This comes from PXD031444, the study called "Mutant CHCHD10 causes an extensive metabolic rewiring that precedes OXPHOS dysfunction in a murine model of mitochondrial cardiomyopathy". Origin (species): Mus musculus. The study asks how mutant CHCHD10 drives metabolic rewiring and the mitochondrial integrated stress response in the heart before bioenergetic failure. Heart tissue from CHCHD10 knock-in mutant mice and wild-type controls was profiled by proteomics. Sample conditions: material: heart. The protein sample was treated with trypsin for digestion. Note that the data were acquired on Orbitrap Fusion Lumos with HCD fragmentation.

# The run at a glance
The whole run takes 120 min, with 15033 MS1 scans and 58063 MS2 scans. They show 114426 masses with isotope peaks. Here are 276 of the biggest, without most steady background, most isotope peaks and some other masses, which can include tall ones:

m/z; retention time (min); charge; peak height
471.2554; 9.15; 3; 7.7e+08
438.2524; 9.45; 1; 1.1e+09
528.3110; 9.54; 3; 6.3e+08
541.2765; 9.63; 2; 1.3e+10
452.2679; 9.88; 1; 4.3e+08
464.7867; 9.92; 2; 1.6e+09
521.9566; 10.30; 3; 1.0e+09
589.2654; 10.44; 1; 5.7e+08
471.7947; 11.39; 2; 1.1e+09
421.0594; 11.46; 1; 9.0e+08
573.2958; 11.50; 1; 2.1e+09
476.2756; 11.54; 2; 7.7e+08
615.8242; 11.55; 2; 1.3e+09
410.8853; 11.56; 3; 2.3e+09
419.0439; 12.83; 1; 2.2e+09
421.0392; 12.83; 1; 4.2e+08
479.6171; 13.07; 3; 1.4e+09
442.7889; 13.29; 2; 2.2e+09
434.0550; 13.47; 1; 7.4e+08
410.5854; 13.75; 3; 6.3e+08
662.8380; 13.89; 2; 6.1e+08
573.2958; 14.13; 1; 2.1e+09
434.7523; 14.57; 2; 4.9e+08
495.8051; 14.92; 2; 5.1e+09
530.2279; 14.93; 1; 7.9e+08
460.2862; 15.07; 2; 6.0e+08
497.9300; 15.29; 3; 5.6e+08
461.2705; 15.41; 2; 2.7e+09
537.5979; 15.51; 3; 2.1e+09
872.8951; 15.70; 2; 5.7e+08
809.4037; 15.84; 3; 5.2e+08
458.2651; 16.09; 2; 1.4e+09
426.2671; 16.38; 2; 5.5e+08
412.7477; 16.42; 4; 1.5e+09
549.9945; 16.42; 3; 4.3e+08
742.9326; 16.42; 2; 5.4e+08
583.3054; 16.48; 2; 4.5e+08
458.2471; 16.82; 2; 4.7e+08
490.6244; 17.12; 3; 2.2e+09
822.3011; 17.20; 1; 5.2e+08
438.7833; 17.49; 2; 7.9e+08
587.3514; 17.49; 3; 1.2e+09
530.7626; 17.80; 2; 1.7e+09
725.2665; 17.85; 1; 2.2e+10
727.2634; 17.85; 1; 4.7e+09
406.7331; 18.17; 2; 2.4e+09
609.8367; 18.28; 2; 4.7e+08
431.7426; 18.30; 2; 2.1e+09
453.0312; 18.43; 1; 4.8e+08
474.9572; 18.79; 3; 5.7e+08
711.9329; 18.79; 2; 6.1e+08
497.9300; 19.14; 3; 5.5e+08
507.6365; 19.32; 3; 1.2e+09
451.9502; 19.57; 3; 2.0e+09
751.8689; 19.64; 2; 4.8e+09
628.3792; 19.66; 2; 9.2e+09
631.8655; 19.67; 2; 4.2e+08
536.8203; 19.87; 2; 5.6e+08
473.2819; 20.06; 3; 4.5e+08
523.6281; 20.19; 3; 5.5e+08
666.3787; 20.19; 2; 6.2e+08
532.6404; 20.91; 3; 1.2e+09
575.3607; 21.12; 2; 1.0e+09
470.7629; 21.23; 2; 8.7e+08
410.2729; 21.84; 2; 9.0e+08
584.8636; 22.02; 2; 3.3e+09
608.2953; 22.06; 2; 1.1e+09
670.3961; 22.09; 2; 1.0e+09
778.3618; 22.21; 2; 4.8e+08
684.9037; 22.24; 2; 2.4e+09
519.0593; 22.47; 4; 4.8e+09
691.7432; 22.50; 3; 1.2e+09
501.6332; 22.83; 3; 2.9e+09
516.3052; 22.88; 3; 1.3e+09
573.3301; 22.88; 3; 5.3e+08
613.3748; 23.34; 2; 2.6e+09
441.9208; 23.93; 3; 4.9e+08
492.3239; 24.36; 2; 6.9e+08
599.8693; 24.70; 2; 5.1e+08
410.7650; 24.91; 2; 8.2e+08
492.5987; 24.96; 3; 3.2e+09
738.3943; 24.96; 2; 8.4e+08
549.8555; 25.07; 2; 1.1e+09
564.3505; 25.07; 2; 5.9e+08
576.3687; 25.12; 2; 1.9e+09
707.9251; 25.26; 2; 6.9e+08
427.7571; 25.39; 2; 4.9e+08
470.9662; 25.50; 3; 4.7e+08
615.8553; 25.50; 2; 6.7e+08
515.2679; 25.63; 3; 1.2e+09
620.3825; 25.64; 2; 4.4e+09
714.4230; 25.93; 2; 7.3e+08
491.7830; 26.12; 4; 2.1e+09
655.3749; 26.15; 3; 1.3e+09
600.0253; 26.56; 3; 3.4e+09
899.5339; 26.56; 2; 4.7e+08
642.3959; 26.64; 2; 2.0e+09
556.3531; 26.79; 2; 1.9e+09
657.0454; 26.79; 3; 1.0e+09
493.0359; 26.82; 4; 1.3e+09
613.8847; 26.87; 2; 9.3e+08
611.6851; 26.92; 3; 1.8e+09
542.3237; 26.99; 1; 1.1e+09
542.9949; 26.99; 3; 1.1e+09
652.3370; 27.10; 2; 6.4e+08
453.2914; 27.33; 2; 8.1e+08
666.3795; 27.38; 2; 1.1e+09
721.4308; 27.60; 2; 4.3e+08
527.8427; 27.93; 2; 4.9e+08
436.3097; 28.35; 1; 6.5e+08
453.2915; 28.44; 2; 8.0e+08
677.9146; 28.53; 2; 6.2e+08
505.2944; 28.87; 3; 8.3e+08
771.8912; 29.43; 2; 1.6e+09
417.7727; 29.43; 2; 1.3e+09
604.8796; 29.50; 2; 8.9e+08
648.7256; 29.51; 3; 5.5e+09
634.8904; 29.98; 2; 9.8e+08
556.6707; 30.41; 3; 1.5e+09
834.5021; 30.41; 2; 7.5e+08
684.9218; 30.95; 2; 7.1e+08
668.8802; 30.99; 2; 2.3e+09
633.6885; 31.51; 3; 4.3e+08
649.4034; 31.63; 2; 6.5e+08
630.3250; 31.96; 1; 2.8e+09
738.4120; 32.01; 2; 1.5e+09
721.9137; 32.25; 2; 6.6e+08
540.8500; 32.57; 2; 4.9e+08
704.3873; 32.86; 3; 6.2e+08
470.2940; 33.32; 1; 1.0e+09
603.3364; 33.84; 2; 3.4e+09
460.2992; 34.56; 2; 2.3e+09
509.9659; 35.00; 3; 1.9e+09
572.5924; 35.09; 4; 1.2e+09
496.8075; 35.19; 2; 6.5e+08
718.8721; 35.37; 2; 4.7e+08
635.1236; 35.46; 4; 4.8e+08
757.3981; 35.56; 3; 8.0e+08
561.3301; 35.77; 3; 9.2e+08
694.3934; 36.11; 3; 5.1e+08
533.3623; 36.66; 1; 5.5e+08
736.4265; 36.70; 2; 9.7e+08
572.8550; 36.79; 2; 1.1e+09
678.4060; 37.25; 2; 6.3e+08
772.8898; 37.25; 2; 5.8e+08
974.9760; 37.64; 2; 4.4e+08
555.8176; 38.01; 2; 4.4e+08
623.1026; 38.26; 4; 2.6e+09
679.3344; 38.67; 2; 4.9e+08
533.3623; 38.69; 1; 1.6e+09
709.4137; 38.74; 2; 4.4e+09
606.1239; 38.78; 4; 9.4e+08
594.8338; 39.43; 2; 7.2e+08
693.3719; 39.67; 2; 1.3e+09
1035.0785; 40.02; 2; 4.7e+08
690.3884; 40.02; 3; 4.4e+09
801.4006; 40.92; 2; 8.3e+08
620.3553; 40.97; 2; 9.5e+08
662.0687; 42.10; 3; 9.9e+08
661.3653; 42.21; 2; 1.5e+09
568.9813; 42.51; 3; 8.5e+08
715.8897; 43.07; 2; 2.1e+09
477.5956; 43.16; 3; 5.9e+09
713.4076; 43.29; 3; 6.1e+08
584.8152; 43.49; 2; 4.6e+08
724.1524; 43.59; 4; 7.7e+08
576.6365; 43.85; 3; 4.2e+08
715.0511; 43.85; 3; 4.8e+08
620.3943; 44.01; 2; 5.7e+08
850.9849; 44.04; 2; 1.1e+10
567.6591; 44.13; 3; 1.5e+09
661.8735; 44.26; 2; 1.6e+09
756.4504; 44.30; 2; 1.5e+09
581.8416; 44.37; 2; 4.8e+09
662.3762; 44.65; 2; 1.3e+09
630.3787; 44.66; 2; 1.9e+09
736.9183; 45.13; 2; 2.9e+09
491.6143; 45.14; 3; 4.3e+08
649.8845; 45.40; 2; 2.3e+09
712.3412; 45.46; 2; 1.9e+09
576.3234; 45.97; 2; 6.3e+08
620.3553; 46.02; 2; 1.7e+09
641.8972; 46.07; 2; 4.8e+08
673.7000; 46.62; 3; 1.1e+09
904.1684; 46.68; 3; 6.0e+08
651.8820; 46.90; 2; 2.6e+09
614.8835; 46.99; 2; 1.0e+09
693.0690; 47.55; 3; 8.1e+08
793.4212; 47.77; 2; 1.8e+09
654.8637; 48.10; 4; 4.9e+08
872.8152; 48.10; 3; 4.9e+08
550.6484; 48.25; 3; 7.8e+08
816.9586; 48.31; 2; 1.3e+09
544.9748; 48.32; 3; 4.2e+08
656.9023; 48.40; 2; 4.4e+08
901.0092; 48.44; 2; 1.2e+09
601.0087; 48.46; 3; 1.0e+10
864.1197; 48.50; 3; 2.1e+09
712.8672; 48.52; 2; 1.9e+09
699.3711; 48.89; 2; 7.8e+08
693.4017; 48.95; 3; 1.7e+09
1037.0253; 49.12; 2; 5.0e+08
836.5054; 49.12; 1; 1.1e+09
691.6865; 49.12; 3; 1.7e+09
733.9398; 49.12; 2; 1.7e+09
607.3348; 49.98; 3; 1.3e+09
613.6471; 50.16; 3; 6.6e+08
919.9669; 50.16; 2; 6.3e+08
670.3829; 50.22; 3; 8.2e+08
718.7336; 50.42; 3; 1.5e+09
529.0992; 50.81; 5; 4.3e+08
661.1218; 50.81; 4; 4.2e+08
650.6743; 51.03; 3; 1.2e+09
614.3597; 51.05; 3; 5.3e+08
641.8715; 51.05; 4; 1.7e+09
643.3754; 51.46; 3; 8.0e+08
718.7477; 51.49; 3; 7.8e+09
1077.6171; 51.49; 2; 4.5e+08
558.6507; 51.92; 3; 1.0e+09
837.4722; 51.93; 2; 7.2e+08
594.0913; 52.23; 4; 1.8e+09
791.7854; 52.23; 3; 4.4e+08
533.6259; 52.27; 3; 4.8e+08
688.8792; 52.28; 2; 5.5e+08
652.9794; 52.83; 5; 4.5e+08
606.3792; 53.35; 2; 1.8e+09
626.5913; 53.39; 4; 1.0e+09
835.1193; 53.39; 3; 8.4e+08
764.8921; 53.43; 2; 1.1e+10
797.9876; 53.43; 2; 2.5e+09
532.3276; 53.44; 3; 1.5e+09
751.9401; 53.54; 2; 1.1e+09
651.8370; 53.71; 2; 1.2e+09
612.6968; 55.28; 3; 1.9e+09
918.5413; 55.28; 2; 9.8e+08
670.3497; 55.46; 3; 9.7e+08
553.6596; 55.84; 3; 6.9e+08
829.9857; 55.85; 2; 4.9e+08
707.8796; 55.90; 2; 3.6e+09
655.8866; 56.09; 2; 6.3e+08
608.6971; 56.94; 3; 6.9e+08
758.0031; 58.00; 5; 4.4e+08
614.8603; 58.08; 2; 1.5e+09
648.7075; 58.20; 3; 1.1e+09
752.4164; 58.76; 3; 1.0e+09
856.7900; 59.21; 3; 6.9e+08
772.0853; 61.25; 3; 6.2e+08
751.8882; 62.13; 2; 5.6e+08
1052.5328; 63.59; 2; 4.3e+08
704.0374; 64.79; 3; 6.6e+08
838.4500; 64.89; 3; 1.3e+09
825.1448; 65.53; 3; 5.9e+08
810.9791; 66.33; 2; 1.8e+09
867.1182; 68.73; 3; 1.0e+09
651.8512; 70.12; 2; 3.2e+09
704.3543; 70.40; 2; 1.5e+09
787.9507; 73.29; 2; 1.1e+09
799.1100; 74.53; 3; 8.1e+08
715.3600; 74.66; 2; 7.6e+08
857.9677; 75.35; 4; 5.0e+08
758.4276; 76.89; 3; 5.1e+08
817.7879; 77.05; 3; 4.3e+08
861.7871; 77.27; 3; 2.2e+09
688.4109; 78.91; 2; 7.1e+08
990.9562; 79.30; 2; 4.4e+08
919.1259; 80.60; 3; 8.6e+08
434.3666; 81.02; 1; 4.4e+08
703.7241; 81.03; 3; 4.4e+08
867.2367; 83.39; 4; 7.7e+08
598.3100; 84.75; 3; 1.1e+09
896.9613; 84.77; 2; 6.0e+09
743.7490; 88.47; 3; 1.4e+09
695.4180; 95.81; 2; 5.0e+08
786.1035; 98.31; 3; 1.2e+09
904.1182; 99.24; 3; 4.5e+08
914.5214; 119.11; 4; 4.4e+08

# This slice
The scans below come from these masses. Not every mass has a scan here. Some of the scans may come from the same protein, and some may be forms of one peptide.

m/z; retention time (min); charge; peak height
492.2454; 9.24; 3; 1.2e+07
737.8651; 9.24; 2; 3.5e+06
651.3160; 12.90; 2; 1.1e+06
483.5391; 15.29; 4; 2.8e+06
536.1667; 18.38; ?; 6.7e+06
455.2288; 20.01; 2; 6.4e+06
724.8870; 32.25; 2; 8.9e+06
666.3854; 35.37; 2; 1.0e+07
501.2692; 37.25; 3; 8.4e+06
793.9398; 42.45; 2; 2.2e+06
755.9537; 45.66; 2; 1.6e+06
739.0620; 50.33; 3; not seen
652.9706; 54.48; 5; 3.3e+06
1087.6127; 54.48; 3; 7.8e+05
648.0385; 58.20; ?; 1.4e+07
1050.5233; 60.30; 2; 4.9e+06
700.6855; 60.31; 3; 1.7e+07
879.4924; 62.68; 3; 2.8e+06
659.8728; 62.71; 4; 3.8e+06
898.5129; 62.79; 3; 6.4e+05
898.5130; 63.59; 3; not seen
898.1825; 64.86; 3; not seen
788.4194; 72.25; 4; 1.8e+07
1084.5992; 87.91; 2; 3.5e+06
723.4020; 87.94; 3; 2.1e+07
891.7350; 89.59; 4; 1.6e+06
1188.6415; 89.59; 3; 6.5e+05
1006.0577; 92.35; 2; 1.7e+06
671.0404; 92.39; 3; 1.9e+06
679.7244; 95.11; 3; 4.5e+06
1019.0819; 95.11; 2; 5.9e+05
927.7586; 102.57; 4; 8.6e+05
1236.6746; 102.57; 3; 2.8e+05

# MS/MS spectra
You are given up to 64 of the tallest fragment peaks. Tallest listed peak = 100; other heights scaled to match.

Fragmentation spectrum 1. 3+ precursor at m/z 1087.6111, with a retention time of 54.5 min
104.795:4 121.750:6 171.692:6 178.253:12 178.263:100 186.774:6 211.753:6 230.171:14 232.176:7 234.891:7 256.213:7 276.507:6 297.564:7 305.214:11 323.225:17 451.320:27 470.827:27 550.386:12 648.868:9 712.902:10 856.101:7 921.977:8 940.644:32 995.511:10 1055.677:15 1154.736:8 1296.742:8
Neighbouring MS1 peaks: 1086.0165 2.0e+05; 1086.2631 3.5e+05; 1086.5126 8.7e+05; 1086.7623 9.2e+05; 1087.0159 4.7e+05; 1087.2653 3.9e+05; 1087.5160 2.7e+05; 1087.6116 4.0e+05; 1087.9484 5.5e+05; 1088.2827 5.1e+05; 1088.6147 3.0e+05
Annotated peaks: y1 at 451.320; y3 at 940.644; y3++ at 470.827; y4 at 1055.677; y5 at 1154.736; b6 at 1296.742; b6++ at 648.868; b7++ at 712.902; b11-H2O++ at 921.977; b12-H2O++ at 995.511; intact tag at 305.214
Peptide matches:
- [TMTpro]-DVTK[TMTpro]EDQGEYSFVVDGK[TMTpro]K[TMTpro] - 90%
Source protein: Titin (Ttn, A2ASS6)

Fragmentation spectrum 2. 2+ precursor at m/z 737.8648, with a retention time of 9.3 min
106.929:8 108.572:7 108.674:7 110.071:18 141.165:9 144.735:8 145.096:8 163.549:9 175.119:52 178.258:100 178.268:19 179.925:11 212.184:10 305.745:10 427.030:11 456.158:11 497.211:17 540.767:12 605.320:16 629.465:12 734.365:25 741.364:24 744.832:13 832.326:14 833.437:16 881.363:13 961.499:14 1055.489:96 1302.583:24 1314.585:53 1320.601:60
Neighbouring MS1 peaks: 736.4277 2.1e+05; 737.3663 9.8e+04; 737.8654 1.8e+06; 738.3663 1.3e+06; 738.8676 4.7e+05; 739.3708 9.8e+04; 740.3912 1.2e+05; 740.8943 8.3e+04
Annotated peaks: y1 at 175.119; y6 at 741.364; y9 at 1055.489; b3 at 605.320; b4 at 734.365; b5 at 833.437; b6 at 961.499; y4-NH3 at 497.211; immonium H at 110.071
Peptide matches:
- [TMTpro]-DGQEVQHSDR - 99%
Source protein: Titin (Ttn, A2ASS6)

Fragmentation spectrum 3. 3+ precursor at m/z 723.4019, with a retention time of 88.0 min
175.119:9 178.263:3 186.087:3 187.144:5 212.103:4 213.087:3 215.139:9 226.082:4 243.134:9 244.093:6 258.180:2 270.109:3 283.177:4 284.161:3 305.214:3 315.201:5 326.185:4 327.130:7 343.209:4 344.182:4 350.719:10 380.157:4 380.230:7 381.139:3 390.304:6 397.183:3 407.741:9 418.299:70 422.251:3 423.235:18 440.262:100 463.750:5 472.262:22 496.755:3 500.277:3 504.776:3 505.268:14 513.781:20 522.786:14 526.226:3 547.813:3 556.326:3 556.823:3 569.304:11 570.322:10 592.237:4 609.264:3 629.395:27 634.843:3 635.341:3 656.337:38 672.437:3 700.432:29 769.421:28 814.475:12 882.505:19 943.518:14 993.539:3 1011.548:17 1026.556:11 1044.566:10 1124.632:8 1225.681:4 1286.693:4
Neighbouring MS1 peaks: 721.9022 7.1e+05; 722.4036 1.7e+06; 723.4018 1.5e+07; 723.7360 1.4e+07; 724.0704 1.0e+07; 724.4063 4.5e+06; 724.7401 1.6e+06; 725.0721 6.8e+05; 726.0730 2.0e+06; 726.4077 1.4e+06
Annotated peaks: y1 at 175.119; y3 at 343.209; y4 at 440.262; y5 at 569.304; y6 at 656.337; y7 at 769.421; y8 at 882.505; y9 at 1011.548; y10 at 1124.632; y11 at 1225.681; b1 at 418.299; b3 at 629.395; b4 at 700.432; b5 at 814.475; b6 at 943.518; b7 at 1044.566; b9 at 1286.693; y3-NH3 at 326.185; y4-H2O at 422.251; y4-NH3 at 423.235; y9-H2O at 993.539; b7-H2O at 1026.556; a1 at 390.304; a4 at 672.437; int. NA at 186.087; int. TL-CO at 187.144; int. PN at 212.103; int. TL at 215.139; int. NE-H2O at 226.082; int. LE at 243.134; int. NE at 244.093; int. ETL at 344.182; int. PNAN at 397.183; int. PNANE at 526.226; intact tag at 305.214
Peptide matches:
- [TMTpro]-LPNANETLELLSEPPAR - 99%
Source protein: Titin (Ttn, A2ASS6)

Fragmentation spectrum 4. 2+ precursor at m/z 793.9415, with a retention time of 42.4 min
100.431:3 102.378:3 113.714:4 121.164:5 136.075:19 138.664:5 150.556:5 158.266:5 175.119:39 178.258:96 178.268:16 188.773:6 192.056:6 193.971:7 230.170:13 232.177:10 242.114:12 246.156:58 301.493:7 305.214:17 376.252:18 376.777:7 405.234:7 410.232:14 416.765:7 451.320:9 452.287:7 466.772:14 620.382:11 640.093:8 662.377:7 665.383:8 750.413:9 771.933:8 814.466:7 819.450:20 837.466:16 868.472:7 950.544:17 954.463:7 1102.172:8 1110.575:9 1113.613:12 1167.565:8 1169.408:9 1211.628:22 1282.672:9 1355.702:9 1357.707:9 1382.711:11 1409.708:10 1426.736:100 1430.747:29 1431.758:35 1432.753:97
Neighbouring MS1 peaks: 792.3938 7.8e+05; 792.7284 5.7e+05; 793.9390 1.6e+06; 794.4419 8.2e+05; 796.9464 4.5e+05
Annotated peaks: y1 at 175.119; y2 at 246.156; y6 at 750.413; y10 at 1110.575; y11 at 1211.628; b1 at 376.252; b4 at 665.383; b6 at 837.466; b7 at 950.544; b8 at 1113.613; b6-H2O at 819.450; immonium Y at 136.075; intact tag at 305.214
Peptide matches:
- [TMTpro]-ATSTATLYVEAR - 99%
Source protein: Titin (Ttn, A2ASS6)

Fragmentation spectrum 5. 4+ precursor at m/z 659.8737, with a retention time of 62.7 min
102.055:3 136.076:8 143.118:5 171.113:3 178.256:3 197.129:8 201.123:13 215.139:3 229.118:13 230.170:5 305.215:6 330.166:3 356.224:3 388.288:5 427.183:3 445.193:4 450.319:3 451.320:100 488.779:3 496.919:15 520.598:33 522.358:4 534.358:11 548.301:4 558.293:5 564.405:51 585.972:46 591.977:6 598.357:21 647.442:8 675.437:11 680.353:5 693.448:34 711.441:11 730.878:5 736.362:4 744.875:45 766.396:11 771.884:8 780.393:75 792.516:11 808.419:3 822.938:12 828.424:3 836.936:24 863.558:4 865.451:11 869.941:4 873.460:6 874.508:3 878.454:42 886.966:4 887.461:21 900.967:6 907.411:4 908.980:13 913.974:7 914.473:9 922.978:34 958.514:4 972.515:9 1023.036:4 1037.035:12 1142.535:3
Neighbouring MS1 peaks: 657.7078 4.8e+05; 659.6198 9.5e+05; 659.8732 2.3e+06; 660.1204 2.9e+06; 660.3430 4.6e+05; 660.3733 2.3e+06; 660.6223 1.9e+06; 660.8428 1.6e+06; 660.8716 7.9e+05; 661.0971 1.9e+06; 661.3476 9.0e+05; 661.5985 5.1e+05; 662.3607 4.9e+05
Annotated peaks: y1 at 451.320; y2 at 564.405; y3 at 693.448; y4 at 792.516; y5 at 863.558; b5++ at 488.779; b8++ at 680.353; b9++ at 744.875; b9+++ at 496.919; b10++ at 780.393; b10+++ at 520.598; b11++ at 836.936; b11+++ at 558.293; b12++ at 887.461; b12+++ at 591.977; b13++ at 922.978; b14++ at 972.515; b15++ at 1037.035; y3-H2O at 675.437; y13-NH3++ at 886.966; b9-NH3++ at 736.362; b10-NH3++ at 771.884; b11-NH3++ at 828.424; b12-H2O++ at 878.454; b13-H2O++ at 913.974; b13-NH3++ at 914.473; int. AV-CO at 143.118; int. AV at 171.113; int. IT-H2O at 197.129; int. VE-CO at 201.123; int. IT at 215.139; int. VE at 229.118; immonium E at 102.055; immonium Y at 136.076; intact tag at 305.215
Peptide matches:
- [TMTpro]-RRTEEGYYEAITAVELK[TMTpro] - 90%
Source protein: Titin (Ttn, A2ASS6)

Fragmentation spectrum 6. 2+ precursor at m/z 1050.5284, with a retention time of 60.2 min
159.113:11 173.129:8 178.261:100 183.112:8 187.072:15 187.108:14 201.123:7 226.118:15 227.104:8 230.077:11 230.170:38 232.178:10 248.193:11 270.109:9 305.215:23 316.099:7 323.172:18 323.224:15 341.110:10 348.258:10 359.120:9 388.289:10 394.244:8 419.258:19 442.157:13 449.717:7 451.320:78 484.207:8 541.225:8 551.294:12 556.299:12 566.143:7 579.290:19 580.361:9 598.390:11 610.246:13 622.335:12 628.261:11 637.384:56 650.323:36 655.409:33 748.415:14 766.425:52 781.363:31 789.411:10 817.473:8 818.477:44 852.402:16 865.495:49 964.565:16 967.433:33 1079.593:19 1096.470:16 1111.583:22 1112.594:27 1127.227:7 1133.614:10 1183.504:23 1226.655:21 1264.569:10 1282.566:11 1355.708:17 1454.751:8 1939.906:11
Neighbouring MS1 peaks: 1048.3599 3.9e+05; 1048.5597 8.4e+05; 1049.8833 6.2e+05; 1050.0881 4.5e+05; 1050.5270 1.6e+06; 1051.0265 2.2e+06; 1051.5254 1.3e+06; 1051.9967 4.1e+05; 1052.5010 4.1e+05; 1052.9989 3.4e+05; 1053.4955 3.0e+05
Annotated peaks: y1 at 451.320; y2 at 598.390; y3 at 655.409; y4 at 818.477; y7 at 1133.614; b1 at 419.258; b2 at 579.290; b3 at 650.323; b4 at 781.363; b5 at 852.402; b6 at 967.433; b7 at 1096.470; b8 at 1183.504; b9 at 1282.566; b9-H2O at 1264.569; a2 at 551.294; a3 at 622.335; intact tag at 305.215
Peptide matches:
- [TMTpro]-NC[Carbamidomethyl]AMADESVYGFK[TMTpro] - 99%
Source protein: Titin (Ttn, A2ASS6)

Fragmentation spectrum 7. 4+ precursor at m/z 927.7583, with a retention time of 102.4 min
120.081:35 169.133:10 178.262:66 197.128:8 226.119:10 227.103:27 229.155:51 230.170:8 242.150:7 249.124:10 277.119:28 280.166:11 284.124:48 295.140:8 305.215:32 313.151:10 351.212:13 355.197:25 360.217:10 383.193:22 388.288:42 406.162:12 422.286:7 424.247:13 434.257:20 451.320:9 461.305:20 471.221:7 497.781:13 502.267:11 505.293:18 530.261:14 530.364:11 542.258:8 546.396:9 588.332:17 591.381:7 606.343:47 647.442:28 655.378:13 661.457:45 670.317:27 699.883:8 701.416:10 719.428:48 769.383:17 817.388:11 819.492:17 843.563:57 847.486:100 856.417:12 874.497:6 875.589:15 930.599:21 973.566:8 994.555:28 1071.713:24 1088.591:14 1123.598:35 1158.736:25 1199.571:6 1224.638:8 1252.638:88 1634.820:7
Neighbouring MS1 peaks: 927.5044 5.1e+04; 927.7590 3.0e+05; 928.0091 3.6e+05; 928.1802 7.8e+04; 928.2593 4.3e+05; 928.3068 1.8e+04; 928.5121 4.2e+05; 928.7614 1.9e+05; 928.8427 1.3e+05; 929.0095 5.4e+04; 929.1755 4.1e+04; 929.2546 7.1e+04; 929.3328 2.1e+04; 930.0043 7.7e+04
Annotated peaks: y2 at 229.155; y3 at 661.457; y5 at 875.589; y7 at 1071.713; y8 at 1158.736; b1 at 434.257; b2 at 505.293; b3 at 606.343; b4 at 719.428; b5 at 847.486; b6 at 994.555; b7 at 1123.598; b8 at 1252.638; b12 at 1634.820; b3-H2O at 588.332; b4-H2O at 701.416; a5 at 819.492; a8 at 1224.638; int. PV-CO at 169.133; int. PV at 197.128; int. PGA at 226.119; int. EP at 227.103; int. LQ at 242.150; int. FE-CO at 249.124; int. FE at 277.119; int. PEG at 284.124; int. PGAS at 313.151; int. PEGV at 383.193; int. FEE at 406.162; int. PGASSA at 471.221; int. PEGVF at 530.261; int. K[TMTpro]P at 530.364; int. IK[TMTpro] at 546.396; int. TIK[TMTpro] at 647.442; int. PVTIK[TMTpro] at 843.563; immonium F at 120.081; intact tag at 305.215
Peptide matches:
- [TMTpro]-EATLQFEEPEGVFPGASSAAQVSPVTIK[TMTpro]PL - 90%
Source protein: Titin (Ttn, A2ASS6)

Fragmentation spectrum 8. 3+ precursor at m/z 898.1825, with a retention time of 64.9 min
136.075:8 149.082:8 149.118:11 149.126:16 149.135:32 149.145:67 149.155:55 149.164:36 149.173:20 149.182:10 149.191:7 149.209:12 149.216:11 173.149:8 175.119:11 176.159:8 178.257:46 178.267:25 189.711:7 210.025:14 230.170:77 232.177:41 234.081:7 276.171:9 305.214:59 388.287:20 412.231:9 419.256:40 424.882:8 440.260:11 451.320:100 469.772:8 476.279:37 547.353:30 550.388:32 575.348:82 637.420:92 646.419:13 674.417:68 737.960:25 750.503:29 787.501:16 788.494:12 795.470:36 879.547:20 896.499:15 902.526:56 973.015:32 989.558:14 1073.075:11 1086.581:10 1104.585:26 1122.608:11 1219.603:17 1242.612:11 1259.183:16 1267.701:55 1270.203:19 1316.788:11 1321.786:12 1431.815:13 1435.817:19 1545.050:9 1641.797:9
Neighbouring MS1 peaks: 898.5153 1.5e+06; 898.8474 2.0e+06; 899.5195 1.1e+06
Annotated peaks: y1 at 451.320; y2 at 550.388; y3 at 637.420; y4 at 750.503; y5 at 879.547; y7++ at 737.960; y8++ at 795.470; b1 at 419.256; b2 at 476.279; b3 at 575.348; b4 at 674.417; b5 at 787.501; b6 at 902.526; b7 at 989.558; b8-NH3 at 1086.581; a3 at 547.353; a4 at 646.419; immonium Y at 136.075; intact tag at 305.214
Peptide matches:
- [TMTpro]-NGVVLDSNDK[TMTpro]YEISVK[TMTpro] - 99%
Source protein: Titin (Ttn, A2ASS6)

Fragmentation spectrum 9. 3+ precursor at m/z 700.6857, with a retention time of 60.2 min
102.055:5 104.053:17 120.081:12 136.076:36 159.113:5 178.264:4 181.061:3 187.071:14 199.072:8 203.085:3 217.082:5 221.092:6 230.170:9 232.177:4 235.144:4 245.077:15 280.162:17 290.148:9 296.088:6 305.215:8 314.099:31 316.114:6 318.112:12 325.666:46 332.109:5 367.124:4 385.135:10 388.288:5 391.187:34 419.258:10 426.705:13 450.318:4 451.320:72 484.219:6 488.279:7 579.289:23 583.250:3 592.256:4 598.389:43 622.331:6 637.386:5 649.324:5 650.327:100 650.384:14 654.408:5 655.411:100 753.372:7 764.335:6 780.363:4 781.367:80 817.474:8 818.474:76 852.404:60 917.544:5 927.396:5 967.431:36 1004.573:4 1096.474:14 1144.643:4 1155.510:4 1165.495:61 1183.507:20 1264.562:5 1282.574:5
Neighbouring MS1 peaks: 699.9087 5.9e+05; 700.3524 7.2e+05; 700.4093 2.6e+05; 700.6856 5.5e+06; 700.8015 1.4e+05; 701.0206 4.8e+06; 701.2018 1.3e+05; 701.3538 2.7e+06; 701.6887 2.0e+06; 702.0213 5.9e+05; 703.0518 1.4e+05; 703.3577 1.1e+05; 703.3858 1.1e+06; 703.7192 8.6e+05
The same neutral mass as scan 6, at another charge and at about the same time. Shared peaks include that scan's b6, b7, b8, b9, y1, y2, y3 and y4.
Annotated peaks: y1 at 451.320; y2 at 598.389; y3 at 655.411; y4 at 818.474; y5 at 917.544; y6 at 1004.573; b1 at 419.258; b2 at 579.289; b3 at 650.327; b4 at 781.367; b5 at 852.404; b6 at 967.431; b7 at 1096.474; b8 at 1183.507; b9 at 1282.574; b4-NH3 at 764.335; b8-H2O at 1165.495; b9-H2O at 1264.562; a3 at 622.331; a4 at 753.372; a8 at 1155.510; int. AD at 187.071; int. ES-H2O at 199.072; int. AM at 203.085; int. ES at 217.082; int. YG at 221.092; int. DE at 245.077; int. DES-H2O at 314.099; int. ADE at 316.114; int. MAD at 318.112; int. DES at 332.109; immonium E at 102.055; immonium M at 104.053; immonium F at 120.081; immonium Y at 136.076; intact tag at 305.215
Peptide matches:
- [TMTpro]-NC[Carbamidomethyl]AMADESVYGFK[TMTpro] - 99%
Source protein: Titin (Ttn, A2ASS6)

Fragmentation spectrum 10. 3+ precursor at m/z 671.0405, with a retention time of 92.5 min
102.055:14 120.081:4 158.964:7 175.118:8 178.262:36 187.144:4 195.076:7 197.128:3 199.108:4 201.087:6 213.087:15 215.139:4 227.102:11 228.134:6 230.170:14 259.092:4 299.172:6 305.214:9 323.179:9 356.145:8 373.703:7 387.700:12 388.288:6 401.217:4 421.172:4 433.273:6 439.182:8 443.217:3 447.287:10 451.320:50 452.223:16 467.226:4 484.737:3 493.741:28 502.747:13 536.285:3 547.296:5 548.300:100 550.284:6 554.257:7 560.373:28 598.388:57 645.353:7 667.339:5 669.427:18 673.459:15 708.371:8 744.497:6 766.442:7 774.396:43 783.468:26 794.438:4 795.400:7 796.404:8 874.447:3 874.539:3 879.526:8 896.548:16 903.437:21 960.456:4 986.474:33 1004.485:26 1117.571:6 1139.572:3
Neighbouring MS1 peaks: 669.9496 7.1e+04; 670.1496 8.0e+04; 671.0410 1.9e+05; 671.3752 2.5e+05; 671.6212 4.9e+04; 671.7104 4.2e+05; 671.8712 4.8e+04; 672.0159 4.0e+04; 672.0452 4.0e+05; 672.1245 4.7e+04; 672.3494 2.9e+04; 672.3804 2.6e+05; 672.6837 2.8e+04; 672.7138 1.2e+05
Annotated peaks: y1 at 175.118; y3 at 467.226; y4 at 554.257; y5 at 667.339; y6 at 795.400; b2 at 447.287; b3 at 560.373; b4 at 673.459; b5 at 744.497; y13-NH3++ at 774.396; immonium E at 102.055; intact tag at 305.214
Peptide matches:
- [TMTpro]-AALIAEETLQLSYER - 99%
Source protein: Titin (Ttn, A2ASS6)

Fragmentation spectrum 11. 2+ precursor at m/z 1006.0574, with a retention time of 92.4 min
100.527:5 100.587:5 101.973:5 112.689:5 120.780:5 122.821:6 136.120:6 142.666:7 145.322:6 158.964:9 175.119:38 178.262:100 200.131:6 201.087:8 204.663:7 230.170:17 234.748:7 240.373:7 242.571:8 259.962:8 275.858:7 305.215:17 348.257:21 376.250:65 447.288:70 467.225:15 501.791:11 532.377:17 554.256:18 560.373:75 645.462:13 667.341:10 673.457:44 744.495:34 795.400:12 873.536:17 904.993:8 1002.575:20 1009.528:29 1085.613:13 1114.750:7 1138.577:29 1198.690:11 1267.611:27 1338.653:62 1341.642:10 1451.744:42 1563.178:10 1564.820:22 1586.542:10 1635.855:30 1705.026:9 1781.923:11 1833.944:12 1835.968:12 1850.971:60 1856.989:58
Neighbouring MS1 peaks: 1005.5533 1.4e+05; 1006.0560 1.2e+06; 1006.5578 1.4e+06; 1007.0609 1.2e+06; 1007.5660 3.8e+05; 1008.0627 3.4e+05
The same neutral mass as scan 10, in a different charge state and at about the same time. The peaks in common include that scan's b3, b4, b5, y1, y3, y4, y5 and y6.
Annotated peaks: y1 at 175.119; y3 at 467.225; y4 at 554.256; y5 at 667.341; y6 at 795.400; y8 at 1009.528; y9 at 1138.577; y10 at 1267.611; y11 at 1338.653; y12 at 1451.744; y13 at 1564.820; y14 at 1635.855; b1 at 376.250; b2 at 447.288; b3 at 560.373; b4 at 673.457; b5 at 744.495; b6 at 873.536; b7 at 1002.575; b8-H2O at 1085.613; b9-H2O at 1198.690; a1 at 348.257; a3 at 532.377; a4 at 645.462; int. AE at 201.087; intact tag at 305.215
Peptide matches:
- [TMTpro]-AALIAEETLQLSYER - 99%
Source protein: Titin (Ttn, A2ASS6)

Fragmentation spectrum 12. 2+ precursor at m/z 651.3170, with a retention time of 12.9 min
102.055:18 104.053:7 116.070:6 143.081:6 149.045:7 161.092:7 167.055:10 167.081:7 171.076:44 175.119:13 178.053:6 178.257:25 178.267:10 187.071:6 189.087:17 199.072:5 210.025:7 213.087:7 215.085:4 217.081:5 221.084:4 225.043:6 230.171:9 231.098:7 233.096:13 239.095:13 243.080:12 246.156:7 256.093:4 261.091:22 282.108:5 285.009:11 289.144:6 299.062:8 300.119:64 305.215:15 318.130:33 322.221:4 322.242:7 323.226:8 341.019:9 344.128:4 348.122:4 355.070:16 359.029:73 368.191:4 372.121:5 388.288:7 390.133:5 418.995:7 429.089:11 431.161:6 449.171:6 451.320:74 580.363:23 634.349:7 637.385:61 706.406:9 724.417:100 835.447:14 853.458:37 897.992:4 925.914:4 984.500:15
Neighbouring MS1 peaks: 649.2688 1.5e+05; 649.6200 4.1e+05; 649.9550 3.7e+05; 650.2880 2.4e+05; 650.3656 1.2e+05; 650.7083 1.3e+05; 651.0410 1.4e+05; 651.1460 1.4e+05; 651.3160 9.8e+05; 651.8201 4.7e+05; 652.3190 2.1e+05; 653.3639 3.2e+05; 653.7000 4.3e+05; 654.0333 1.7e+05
Annotated peaks: y1 at 451.320; y2 at 580.363; y3 at 637.385; y4 at 724.417; y5 at 853.458; y6 at 984.500; b2 at 189.087; b3 at 318.130; b4 at 449.171; y4-H2O at 706.406; y5-H2O at 835.447; b2-H2O at 171.076; b3-H2O at 300.119; b4-H2O at 431.161; a2 at 161.092; int. GE at 187.071; int. ES-H2O at 199.072; int. TE-H2O at 213.087; int. ES at 217.081; int. TE at 231.098; int. EM-CO at 233.096; int. EM-H2O at 243.080; int. EM at 261.091; int. MES at 348.122; int. EME-H2O at 372.121; int. EME at 390.133; immonium E at 102.055; immonium M at 104.053; intact tag at 305.215
Peptide matches:
- STEMESGEK[TMTpro] - 99%
Source protein: Titin (Ttn, A2ASS6)

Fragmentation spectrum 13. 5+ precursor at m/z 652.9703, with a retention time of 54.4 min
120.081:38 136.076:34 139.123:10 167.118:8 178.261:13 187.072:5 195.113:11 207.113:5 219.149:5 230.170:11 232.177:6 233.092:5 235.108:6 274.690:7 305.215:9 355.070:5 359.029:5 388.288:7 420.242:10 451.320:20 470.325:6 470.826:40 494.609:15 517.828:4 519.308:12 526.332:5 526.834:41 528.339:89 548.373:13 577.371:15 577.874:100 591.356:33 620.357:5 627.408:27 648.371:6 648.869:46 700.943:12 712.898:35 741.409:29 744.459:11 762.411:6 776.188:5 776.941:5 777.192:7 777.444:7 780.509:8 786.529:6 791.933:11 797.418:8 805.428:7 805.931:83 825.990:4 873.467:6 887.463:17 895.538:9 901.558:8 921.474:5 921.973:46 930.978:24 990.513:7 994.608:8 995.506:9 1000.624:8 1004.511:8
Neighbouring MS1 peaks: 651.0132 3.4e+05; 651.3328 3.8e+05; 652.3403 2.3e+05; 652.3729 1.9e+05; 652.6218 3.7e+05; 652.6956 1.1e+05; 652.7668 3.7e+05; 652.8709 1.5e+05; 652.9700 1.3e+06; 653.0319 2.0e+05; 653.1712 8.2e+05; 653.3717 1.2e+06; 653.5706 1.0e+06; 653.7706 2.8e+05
The same neutral mass as scan 1, in a different charge state and at about the same time. The peaks in common include that scan's b6++, b7++, y1 and y3++.
Annotated peaks: y1 at 451.320; y3++ at 470.826; y4++ at 528.339; y5++ at 577.874; y6++ at 627.408; y7++ at 700.943; y8++ at 744.459; y9++ at 825.990; b1 at 420.242; b2 at 519.308; b3 at 620.357; b4++ at 526.834; b5++ at 591.356; b6++ at 648.869; b7++ at 712.898; b8++ at 741.409; b9++ at 805.931; b10++ at 887.463; b11++ at 930.978; b12++ at 1004.511; b4-H2O++ at 517.828; b9-NH3++ at 797.418; b11-H2O++ at 921.973; b12-H2O++ at 995.506; int. GE at 187.072; int. SF-CO at 207.113; int. SF at 235.108; immonium F at 120.081; immonium Y at 136.076; intact tag at 305.215
Peptide matches:
- [TMTpro]-DVTK[TMTpro]EDQGEYSFVVDGK[TMTpro]K[TMTpro] - 99%
Source protein: Titin (Ttn, A2ASS6)

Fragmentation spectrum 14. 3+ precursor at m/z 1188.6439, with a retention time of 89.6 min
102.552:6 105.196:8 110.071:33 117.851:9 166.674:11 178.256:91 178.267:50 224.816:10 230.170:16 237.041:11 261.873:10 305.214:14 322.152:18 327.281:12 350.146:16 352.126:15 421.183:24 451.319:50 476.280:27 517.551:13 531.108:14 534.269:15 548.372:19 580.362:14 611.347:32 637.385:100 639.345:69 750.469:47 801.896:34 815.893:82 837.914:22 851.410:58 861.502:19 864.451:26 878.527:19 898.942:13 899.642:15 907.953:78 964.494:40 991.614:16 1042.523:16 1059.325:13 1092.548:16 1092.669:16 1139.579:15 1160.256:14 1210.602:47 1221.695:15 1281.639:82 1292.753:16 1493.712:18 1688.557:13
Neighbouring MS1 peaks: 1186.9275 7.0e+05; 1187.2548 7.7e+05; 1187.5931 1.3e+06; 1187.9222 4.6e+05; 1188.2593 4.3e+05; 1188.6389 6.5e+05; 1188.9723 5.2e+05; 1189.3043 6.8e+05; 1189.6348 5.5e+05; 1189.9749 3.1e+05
Annotated peaks: y1 at 451.319; y2 at 580.362; y3 at 637.385; y4 at 750.469; y5 at 878.527; y6 at 991.614; y7 at 1092.669; y8 at 1221.695; y8++ at 611.347; y9 at 1292.753; b2 at 476.280; b3 at 639.345; b5 at 864.451; b8 at 1139.579; b9 at 1210.602; b10 at 1281.639; b12 at 1493.712; b13++ at 815.893; b14++ at 851.410; b15++ at 907.953; b16++ at 964.494; y5-NH3 at 861.502; b15-H2O++ at 898.942; b18-H2O++ at 1042.523; b19-NH3++ at 1092.548; int. PDH at 350.146; int. APDH at 421.183; int. PDHAL at 534.269; immonium H at 110.071; intact tag at 305.214
Peptide matches:
- [TMTpro]-GNYPQSSTAAPDHALLSSVAAETLQLGEK[TMTpro] - 90%
Source protein: Titin (Ttn, A2ASS6)

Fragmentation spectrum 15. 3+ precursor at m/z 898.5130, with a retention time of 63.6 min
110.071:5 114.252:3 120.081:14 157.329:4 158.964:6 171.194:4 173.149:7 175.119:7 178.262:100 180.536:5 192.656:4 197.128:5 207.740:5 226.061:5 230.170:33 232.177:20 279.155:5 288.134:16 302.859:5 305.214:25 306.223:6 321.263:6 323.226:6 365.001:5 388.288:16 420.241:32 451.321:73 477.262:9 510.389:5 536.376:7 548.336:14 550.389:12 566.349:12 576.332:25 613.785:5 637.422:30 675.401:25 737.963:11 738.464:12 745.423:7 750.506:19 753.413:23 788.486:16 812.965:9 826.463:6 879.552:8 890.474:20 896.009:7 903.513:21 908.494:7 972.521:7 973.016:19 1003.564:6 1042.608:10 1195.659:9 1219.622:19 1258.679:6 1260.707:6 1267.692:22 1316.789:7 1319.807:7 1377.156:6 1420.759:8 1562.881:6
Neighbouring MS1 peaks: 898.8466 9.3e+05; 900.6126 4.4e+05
Against scan 8, the neutral mass is about 0.99 Da heavier. Recurring here: scan 8's y1, y2, y3, y4, y5 and y7++. Shifted by that mass: that scan's b1 to 420.241, b2 to 477.262, b3 to 576.332, b4 to 675.401, b5 to 788.486.
Annotated peaks: y1 at 451.321; y2 at 550.389; y3 at 637.422; y4 at 750.506; y5 at 879.552; y6 at 1042.608; y7++ at 737.963; y10++ at 896.009; b1 at 420.241; b2 at 477.262; b3 at 576.332; b4 at 675.401; b5 at 788.486; b6 at 903.513; b9 at 1219.622; b10++ at 826.463; b12++ at 972.521; a3 at 548.336; intact tag at 305.214; y7++ 13C at 738.464
Peptide matches:
- [TMTpro]-N[Deamidated]GVVLDSNDK[TMTpro]YEISVK[TMTpro] - 99%
Source protein: Titin (Ttn, A2ASS6)

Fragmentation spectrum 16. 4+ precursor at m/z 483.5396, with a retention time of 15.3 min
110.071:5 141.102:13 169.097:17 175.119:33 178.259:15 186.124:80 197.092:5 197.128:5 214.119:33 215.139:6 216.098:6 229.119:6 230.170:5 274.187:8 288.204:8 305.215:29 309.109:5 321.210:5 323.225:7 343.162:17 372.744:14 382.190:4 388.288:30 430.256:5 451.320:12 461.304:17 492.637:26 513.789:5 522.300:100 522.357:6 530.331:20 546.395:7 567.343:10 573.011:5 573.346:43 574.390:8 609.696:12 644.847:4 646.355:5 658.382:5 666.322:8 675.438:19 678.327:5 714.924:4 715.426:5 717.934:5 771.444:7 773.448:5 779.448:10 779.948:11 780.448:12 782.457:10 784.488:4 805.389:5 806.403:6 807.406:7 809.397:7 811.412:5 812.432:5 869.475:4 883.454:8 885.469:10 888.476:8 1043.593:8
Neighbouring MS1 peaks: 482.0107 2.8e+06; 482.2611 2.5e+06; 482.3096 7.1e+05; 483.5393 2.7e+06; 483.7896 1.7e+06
Annotated peaks: y1 at 175.119; y3++ at 372.744; y4++ at 430.256; y6 at 1043.593; y6++ at 522.300; y7+++ at 492.637; y8+++ at 530.331; y9+++ at 573.346; b2 at 214.119; b3 at 343.162; y6-NH3++ at 513.789; b2-NH3 at 197.092; a2 at 186.124; int. VE at 229.119; int. IK[TMTpro] at 546.395; int. EIK[TMTpro] at 675.438; int. PSDK[TMTpro]H at 869.475; immonium H at 110.071; intact tag at 305.215
Peptide matches:
- NVEIK[TMTpro]PSDK[TMTpro]HR - 99%
Source protein: Titin (Ttn, A2ASS6)

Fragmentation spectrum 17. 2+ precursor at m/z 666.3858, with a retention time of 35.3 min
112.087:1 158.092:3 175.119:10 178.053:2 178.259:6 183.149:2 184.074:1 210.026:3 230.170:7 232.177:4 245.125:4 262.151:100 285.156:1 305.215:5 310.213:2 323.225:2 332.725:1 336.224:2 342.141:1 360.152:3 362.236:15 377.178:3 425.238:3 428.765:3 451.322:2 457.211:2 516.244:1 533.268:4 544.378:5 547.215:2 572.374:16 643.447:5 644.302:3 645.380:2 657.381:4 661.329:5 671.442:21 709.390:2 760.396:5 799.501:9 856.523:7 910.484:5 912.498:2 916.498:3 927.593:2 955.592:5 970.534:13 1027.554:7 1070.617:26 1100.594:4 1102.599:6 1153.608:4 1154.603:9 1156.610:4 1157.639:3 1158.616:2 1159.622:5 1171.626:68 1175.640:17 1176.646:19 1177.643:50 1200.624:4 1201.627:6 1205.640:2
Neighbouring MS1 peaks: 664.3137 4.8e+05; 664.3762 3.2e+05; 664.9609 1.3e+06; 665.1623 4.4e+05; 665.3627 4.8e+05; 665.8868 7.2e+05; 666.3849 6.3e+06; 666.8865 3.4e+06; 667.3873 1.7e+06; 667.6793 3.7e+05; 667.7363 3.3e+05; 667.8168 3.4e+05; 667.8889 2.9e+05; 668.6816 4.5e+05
Annotated peaks: y1 at 175.119; y2 at 262.151; y3 at 377.178; y5 at 533.268; y6 at 661.329; y7 at 760.396; y9 at 970.534; b1 at 362.236; b3 at 572.374; b4 at 671.442; b5 at 799.501; b6 at 856.523; b7 at 955.592; b8 at 1070.617; y1-NH3 at 158.092; y2-NH3 at 245.125; y3-NH3 at 360.152; y5-NH3 at 516.244; y6-NH3 at 644.302; a3 at 544.378; a4 at 643.447; a7 at 927.593; precursor-H2O++ at 657.381; int. VQG at 285.156; int. PLV at 310.213; immonium R-NH3 at 112.087; intact tag at 305.215
Peptide matches:
- [TMTpro]-GPLVQGVDSR - 99%
Source protein: Titin (Ttn, A2ASS6)

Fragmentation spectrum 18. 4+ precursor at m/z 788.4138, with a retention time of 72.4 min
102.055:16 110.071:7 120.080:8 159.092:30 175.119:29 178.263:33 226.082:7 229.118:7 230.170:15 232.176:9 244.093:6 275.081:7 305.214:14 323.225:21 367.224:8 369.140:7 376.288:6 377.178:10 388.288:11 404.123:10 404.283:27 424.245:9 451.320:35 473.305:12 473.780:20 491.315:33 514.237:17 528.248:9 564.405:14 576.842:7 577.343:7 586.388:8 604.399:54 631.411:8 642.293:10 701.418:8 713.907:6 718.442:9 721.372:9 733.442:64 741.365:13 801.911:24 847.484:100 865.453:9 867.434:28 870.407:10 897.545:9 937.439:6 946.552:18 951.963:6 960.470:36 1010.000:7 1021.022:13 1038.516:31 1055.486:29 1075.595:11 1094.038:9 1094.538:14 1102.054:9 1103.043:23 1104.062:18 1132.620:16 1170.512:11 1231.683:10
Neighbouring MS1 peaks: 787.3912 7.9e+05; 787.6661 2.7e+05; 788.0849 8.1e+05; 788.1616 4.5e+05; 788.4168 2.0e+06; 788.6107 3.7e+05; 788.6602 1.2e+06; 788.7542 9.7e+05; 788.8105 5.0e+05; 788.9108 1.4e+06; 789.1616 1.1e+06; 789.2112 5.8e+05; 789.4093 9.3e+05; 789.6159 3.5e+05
Compared with scan 2, the neutral mass is about 1675.91 Da heavier. Recurring here: that scan's y1, y6 and y9.
Annotated peaks: y1 at 175.119; y3 at 377.178; y4 at 514.237; y5 at 642.293; y6 at 741.365; y7 at 870.407; y9 at 1055.486; y9++ at 528.248; y10 at 1170.512; y11++ at 801.911; y12++ at 867.434; y13++ at 960.470; y14++ at 1010.000; y15++ at 1038.516; y16++ at 1103.043; b1 at 404.283; b2 at 491.315; b3 at 604.399; b4 at 733.442; b5 at 847.484; b6 at 946.552; b7 at 1075.595; b8 at 1132.620; b9 at 1231.683; y13-NH3++ at 951.963; y16-H2O++ at 1094.038; b2-H2O at 473.305; b3-H2O at 586.388; a1 at 376.288; int. EN-H2O at 226.082; int. VE at 229.118; int. EN at 244.093; int. WMK[TMTpro]D at 865.453; immonium E at 102.055; immonium H at 110.071; immonium W at 159.092; intact tag at 305.214; y16-H2O++ 13C at 1094.538
Peptide matches:
- [TMTpro]-VSLENVEGVWMK[TMTpro]DGQEVQHSDR - 99%
Source protein: Titin (Ttn, A2ASS6)

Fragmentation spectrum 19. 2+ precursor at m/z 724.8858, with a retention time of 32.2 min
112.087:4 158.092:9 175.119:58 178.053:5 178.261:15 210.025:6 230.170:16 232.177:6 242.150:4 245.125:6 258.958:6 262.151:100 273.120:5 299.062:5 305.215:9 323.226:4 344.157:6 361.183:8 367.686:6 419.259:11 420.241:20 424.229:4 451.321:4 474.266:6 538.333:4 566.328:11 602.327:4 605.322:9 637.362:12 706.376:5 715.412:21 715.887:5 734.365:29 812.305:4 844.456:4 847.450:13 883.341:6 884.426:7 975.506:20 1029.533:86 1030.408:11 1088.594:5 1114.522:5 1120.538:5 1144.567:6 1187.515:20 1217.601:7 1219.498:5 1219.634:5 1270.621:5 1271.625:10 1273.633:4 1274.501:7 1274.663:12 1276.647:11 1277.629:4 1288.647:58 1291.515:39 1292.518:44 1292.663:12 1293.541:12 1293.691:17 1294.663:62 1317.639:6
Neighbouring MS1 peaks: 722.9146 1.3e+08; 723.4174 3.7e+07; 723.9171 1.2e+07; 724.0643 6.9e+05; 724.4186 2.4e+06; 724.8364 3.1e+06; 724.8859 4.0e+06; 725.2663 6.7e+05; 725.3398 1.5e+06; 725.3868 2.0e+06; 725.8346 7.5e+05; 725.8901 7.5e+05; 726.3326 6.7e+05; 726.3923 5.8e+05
Annotated peaks: y1 at 175.119; y3 at 361.183; y4 at 474.266; y5 at 602.327; y6 at 715.412; y7 at 844.456; y9 at 1029.533; b1 at 420.241; b3 at 605.322; b4 at 734.365; b5 at 847.450; b6 at 975.506; b7 at 1088.594; b9 at 1274.663; y1-NH3 at 158.092; y2-NH3 at 273.120; y3-NH3 at 344.157; precursor-H2O++ at 715.887; immonium R-NH3 at 112.087; intact tag at 305.215
Peptide matches:
- [TMTpro]-DGQELQIADR - 99%
Source protein: Titin (Ttn, A2ASS6)

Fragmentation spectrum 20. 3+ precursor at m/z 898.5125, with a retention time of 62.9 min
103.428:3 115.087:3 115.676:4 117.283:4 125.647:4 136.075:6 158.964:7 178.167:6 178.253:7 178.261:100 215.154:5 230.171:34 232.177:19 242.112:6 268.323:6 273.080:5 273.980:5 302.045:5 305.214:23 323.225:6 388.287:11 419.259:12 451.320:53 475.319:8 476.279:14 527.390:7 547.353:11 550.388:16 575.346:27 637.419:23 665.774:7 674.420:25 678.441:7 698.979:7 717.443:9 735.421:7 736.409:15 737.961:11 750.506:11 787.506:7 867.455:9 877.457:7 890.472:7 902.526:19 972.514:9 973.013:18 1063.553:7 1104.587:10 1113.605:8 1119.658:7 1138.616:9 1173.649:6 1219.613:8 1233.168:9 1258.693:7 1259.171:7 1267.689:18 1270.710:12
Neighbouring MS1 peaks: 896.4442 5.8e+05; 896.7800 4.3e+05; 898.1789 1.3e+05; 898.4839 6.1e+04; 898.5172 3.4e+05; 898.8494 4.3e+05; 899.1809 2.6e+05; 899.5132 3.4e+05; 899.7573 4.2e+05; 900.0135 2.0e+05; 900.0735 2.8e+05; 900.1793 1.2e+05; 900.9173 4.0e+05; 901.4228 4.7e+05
The same precursor as scan 15. A modification may sit on another residue here, which would move the fragments between the two sites. Shared peaks include that scan's b9, b12++, y1, y2, y3, y4 and y7++.
Annotated peaks: y1 at 451.320; y2 at 550.388; y3 at 637.419; y4 at 750.506; y7++ at 737.961; b1 at 419.259; b2 at 476.279; b3 at 575.346; b4 at 674.420; b5 at 787.506; b6 at 902.526; b8 at 1104.587; b9 at 1219.613; b12++ at 972.514; a3 at 547.353; immonium Y at 136.075; intact tag at 305.214; b12++ 13C at 973.013
Peptide matches:
- [TMTpro]-NGVVLDSN[Deamidated]DK[TMTpro]YEISVK[TMTpro] - 98%
Source protein: Titin (Ttn, A2ASS6)

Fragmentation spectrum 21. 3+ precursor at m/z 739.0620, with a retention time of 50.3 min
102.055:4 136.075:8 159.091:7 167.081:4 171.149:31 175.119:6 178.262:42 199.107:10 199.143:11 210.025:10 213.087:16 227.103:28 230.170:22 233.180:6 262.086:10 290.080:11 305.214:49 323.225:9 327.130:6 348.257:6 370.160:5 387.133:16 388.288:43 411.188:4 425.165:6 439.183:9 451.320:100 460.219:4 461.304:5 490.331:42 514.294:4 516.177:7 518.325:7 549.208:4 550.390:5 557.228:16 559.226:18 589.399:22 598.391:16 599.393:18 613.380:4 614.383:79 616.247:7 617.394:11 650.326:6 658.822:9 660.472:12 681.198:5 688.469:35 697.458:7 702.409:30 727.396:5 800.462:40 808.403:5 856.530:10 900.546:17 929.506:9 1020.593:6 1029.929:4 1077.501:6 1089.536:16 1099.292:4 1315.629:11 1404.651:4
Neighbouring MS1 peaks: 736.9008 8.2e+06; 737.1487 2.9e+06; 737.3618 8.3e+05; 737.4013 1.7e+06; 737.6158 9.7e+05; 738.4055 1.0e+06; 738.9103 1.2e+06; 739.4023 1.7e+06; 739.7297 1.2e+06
Annotated peaks: y1 at 451.320; y2 at 614.383; y3 at 800.462; y4 at 929.506; y5 at 1089.536; y7 at 1315.629; b2 at 199.143; b4 at 688.469; b6 at 900.546; a2 at 171.149; a4 at 660.472; int. PEC[Carbamidomethyl] at 387.133; int. PDPE at 439.183; int. PEC[Carbamidomethyl]E at 516.177; int. VGK[TMTpro] at 589.399; int. GK[TMTpro]PD at 702.409; immonium E at 102.055; immonium Y at 136.075; immonium W at 159.091; intact tag at 305.214
Peptide matches:
- VVGK[TMTpro]PDPEC[Carbamidomethyl]EWYK[TMTpro] - 99%
Source protein: Titin (Ttn, A2ASS6)

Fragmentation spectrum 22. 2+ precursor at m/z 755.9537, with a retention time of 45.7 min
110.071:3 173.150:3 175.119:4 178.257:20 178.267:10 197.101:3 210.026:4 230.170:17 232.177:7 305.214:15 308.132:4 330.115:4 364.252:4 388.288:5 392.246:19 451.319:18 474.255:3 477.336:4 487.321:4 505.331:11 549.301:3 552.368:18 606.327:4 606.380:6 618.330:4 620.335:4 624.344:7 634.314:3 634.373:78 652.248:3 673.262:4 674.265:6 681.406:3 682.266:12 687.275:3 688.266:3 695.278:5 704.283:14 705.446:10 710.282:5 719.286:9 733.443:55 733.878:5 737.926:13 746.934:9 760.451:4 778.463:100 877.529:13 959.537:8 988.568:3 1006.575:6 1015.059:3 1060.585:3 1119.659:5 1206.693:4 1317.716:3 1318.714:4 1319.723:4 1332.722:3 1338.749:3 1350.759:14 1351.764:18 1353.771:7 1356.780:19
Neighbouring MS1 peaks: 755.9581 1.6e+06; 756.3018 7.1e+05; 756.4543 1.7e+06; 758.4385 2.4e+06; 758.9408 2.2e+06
Annotated peaks: y1 at 451.319; y2 at 552.368; y3 at 681.406; y4 at 778.463; y5 at 877.529; y6 at 1006.575; y7 at 1119.659; b1 at 392.246; b2 at 505.331; b3 at 634.373; b4 at 733.443; b6 at 959.537; b7 at 1060.585; y4-H2O at 760.451; y6-H2O at 988.568; b2-H2O at 487.321; a1 at 364.252; a2 at 477.336; a3 at 606.380; a4 at 705.446; intact tag at 305.214
Peptide matches:
- [TMTpro]-SIEVPETK[TMTpro] - 99%
Source protein: Titin (Ttn, A2ASS6)

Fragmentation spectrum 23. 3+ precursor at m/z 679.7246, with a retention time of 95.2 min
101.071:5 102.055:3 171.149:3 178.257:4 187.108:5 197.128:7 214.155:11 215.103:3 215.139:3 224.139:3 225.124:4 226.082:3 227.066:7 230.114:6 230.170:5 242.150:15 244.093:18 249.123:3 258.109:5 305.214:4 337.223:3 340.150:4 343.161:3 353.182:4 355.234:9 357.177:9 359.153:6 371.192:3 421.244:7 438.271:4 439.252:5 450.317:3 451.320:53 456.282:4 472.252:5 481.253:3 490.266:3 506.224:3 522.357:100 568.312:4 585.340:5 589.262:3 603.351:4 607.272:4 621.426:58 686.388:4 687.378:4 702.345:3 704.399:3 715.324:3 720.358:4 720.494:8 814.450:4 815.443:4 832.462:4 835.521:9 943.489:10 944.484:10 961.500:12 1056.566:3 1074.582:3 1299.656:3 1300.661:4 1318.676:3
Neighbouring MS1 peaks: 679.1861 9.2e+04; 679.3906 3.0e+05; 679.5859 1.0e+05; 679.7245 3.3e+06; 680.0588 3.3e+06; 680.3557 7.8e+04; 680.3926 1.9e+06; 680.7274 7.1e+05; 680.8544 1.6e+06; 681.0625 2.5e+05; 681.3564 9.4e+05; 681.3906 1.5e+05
Annotated peaks: y1 at 451.320; y2 at 522.357; y3 at 621.426; y4 at 720.494; y5 at 835.521; b2 at 242.150; b3 at 355.234; b4 at 456.282; b5 at 603.351; b6 at 704.399; b7 at 832.462; b8 at 961.500; b9 at 1074.582; b2-H2O at 224.139; b2-NH3 at 225.124; b3-H2O at 337.223; b4-H2O at 438.271; b4-NH3 at 439.252; b5-H2O at 585.340; b6-H2O at 686.388; b6-NH3 at 687.378; b7-H2O at 814.450; b8-H2O at 943.489; b9-H2O at 1056.566; b11-H2O at 1299.656; a1 at 101.071; a2 at 214.155; int. DV-CO at 187.108; int. IT-H2O at 197.128; int. DV at 215.103; int. IT at 215.139; int. TQ at 230.114; int. QD at 244.093; int. TF at 249.123; int. QE at 258.109; int. QDV at 343.161; int. QEL-H2O at 353.182; int. LQD at 357.177; int. QEL at 371.192; int. FTQE at 506.224; immonium E at 102.055; intact tag at 305.214; b8-H2O 13C at 944.484; b11-H2O 13C at 1300.661
Peptide matches:
- QLITFTQELQDVVAK[TMTpro] - 99%
Source protein: Titin (Ttn, A2ASS6)

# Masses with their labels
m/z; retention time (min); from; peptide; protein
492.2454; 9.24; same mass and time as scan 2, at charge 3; [TMTpro]-DGQEVQHSDR; Ttn
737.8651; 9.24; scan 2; [TMTpro]-DGQEVQHSDR; Ttn
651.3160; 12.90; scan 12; STEMESGEK[TMTpro]; Ttn
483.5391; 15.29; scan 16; NVEIK[TMTpro]PSDK[TMTpro]HR; Ttn
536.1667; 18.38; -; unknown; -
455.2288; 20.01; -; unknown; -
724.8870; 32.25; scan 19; [TMTpro]-DGQELQIADR; Ttn
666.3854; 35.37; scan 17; [TMTpro]-GPLVQGVDSR; Ttn
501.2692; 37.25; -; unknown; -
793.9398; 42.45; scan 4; [TMTpro]-ATSTATLYVEAR; Ttn
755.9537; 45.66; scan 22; [TMTpro]-SIEVPETK[TMTpro]; Ttn
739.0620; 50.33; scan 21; VVGK[TMTpro]PDPEC[Carbamidomethyl]EWYK[TMTpro]; Ttn
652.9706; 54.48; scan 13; [TMTpro]-DVTK[TMTpro]EDQGEYSFVVDGK[TMTpro]K[TMTpro]; Ttn
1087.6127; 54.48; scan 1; [TMTpro]-DVTK[TMTpro]EDQGEYSFVVDGK[TMTpro]K[TMTpro]; Ttn
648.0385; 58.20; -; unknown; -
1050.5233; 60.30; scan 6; [TMTpro]-NC[Carbamidomethyl]AMADESVYGFK[TMTpro]; Ttn
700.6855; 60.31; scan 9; [TMTpro]-NC[Carbamidomethyl]AMADESVYGFK[TMTpro]; Ttn
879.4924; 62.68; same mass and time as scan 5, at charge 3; [TMTpro]-RRTEEGYYEAITAVELK[TMTpro]; Ttn
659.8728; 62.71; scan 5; [TMTpro]-RRTEEGYYEAITAVELK[TMTpro]; Ttn
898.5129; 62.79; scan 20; [TMTpro]-NGVVLDSN[Deamidated]DK[TMTpro]YEISVK[TMTpro]; Ttn
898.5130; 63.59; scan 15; [TMTpro]-N[Deamidated]GVVLDSNDK[TMTpro]YEISVK[TMTpro]; Ttn
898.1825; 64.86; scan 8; [TMTpro]-NGVVLDSNDK[TMTpro]YEISVK[TMTpro]; Ttn
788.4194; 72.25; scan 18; [TMTpro]-VSLENVEGVWMK[TMTpro]DGQEVQHSDR; Ttn
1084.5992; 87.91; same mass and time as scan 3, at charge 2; [TMTpro]-LPNANETLELLSEPPAR; Ttn
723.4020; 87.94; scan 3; [TMTpro]-LPNANETLELLSEPPAR; Ttn
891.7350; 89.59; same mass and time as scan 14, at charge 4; [TMTpro]-GNYPQSSTAAPDHALLSSVAAETLQLGEK[TMTpro]; Ttn
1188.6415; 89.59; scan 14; [TMTpro]-GNYPQSSTAAPDHALLSSVAAETLQLGEK[TMTpro]; Ttn
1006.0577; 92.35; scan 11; [TMTpro]-AALIAEETLQLSYER; Ttn
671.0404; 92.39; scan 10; [TMTpro]-AALIAEETLQLSYER; Ttn
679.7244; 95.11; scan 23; QLITFTQELQDVVAK[TMTpro]; Ttn
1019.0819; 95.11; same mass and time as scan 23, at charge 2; QLITFTQELQDVVAK[TMTpro]; Ttn
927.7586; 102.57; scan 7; [TMTpro]-EATLQFEEPEGVFPGASSAAQVSPVTIK[TMTpro]PL; Ttn
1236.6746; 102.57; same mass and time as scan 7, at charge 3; [TMTpro]-EATLQFEEPEGVFPGASSAAQVSPVTIK[TMTpro]PL; Ttn

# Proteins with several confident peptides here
- Scans 1, 2, 3, 4, 5, 6, 7, 8, 9, 10, 11, 12, 13, 14, 15, 16, 17, 18, 19, 20, 21, 22 and 23: 18 peptides of Titin (Ttn, A2ASS6). These scans cover residues 2009-2025, 2107-2119, 2178-2192, 2333-2350, 2385-2406, 2749-2764, 2774-2786, 2837-2847, 2896-2903, 3051-3062, 3099-3108, 3480-3496, 3605-3613, 3746-3755, 3769-3783, 3848-3877 and 3886-3914 of its 35213 residues.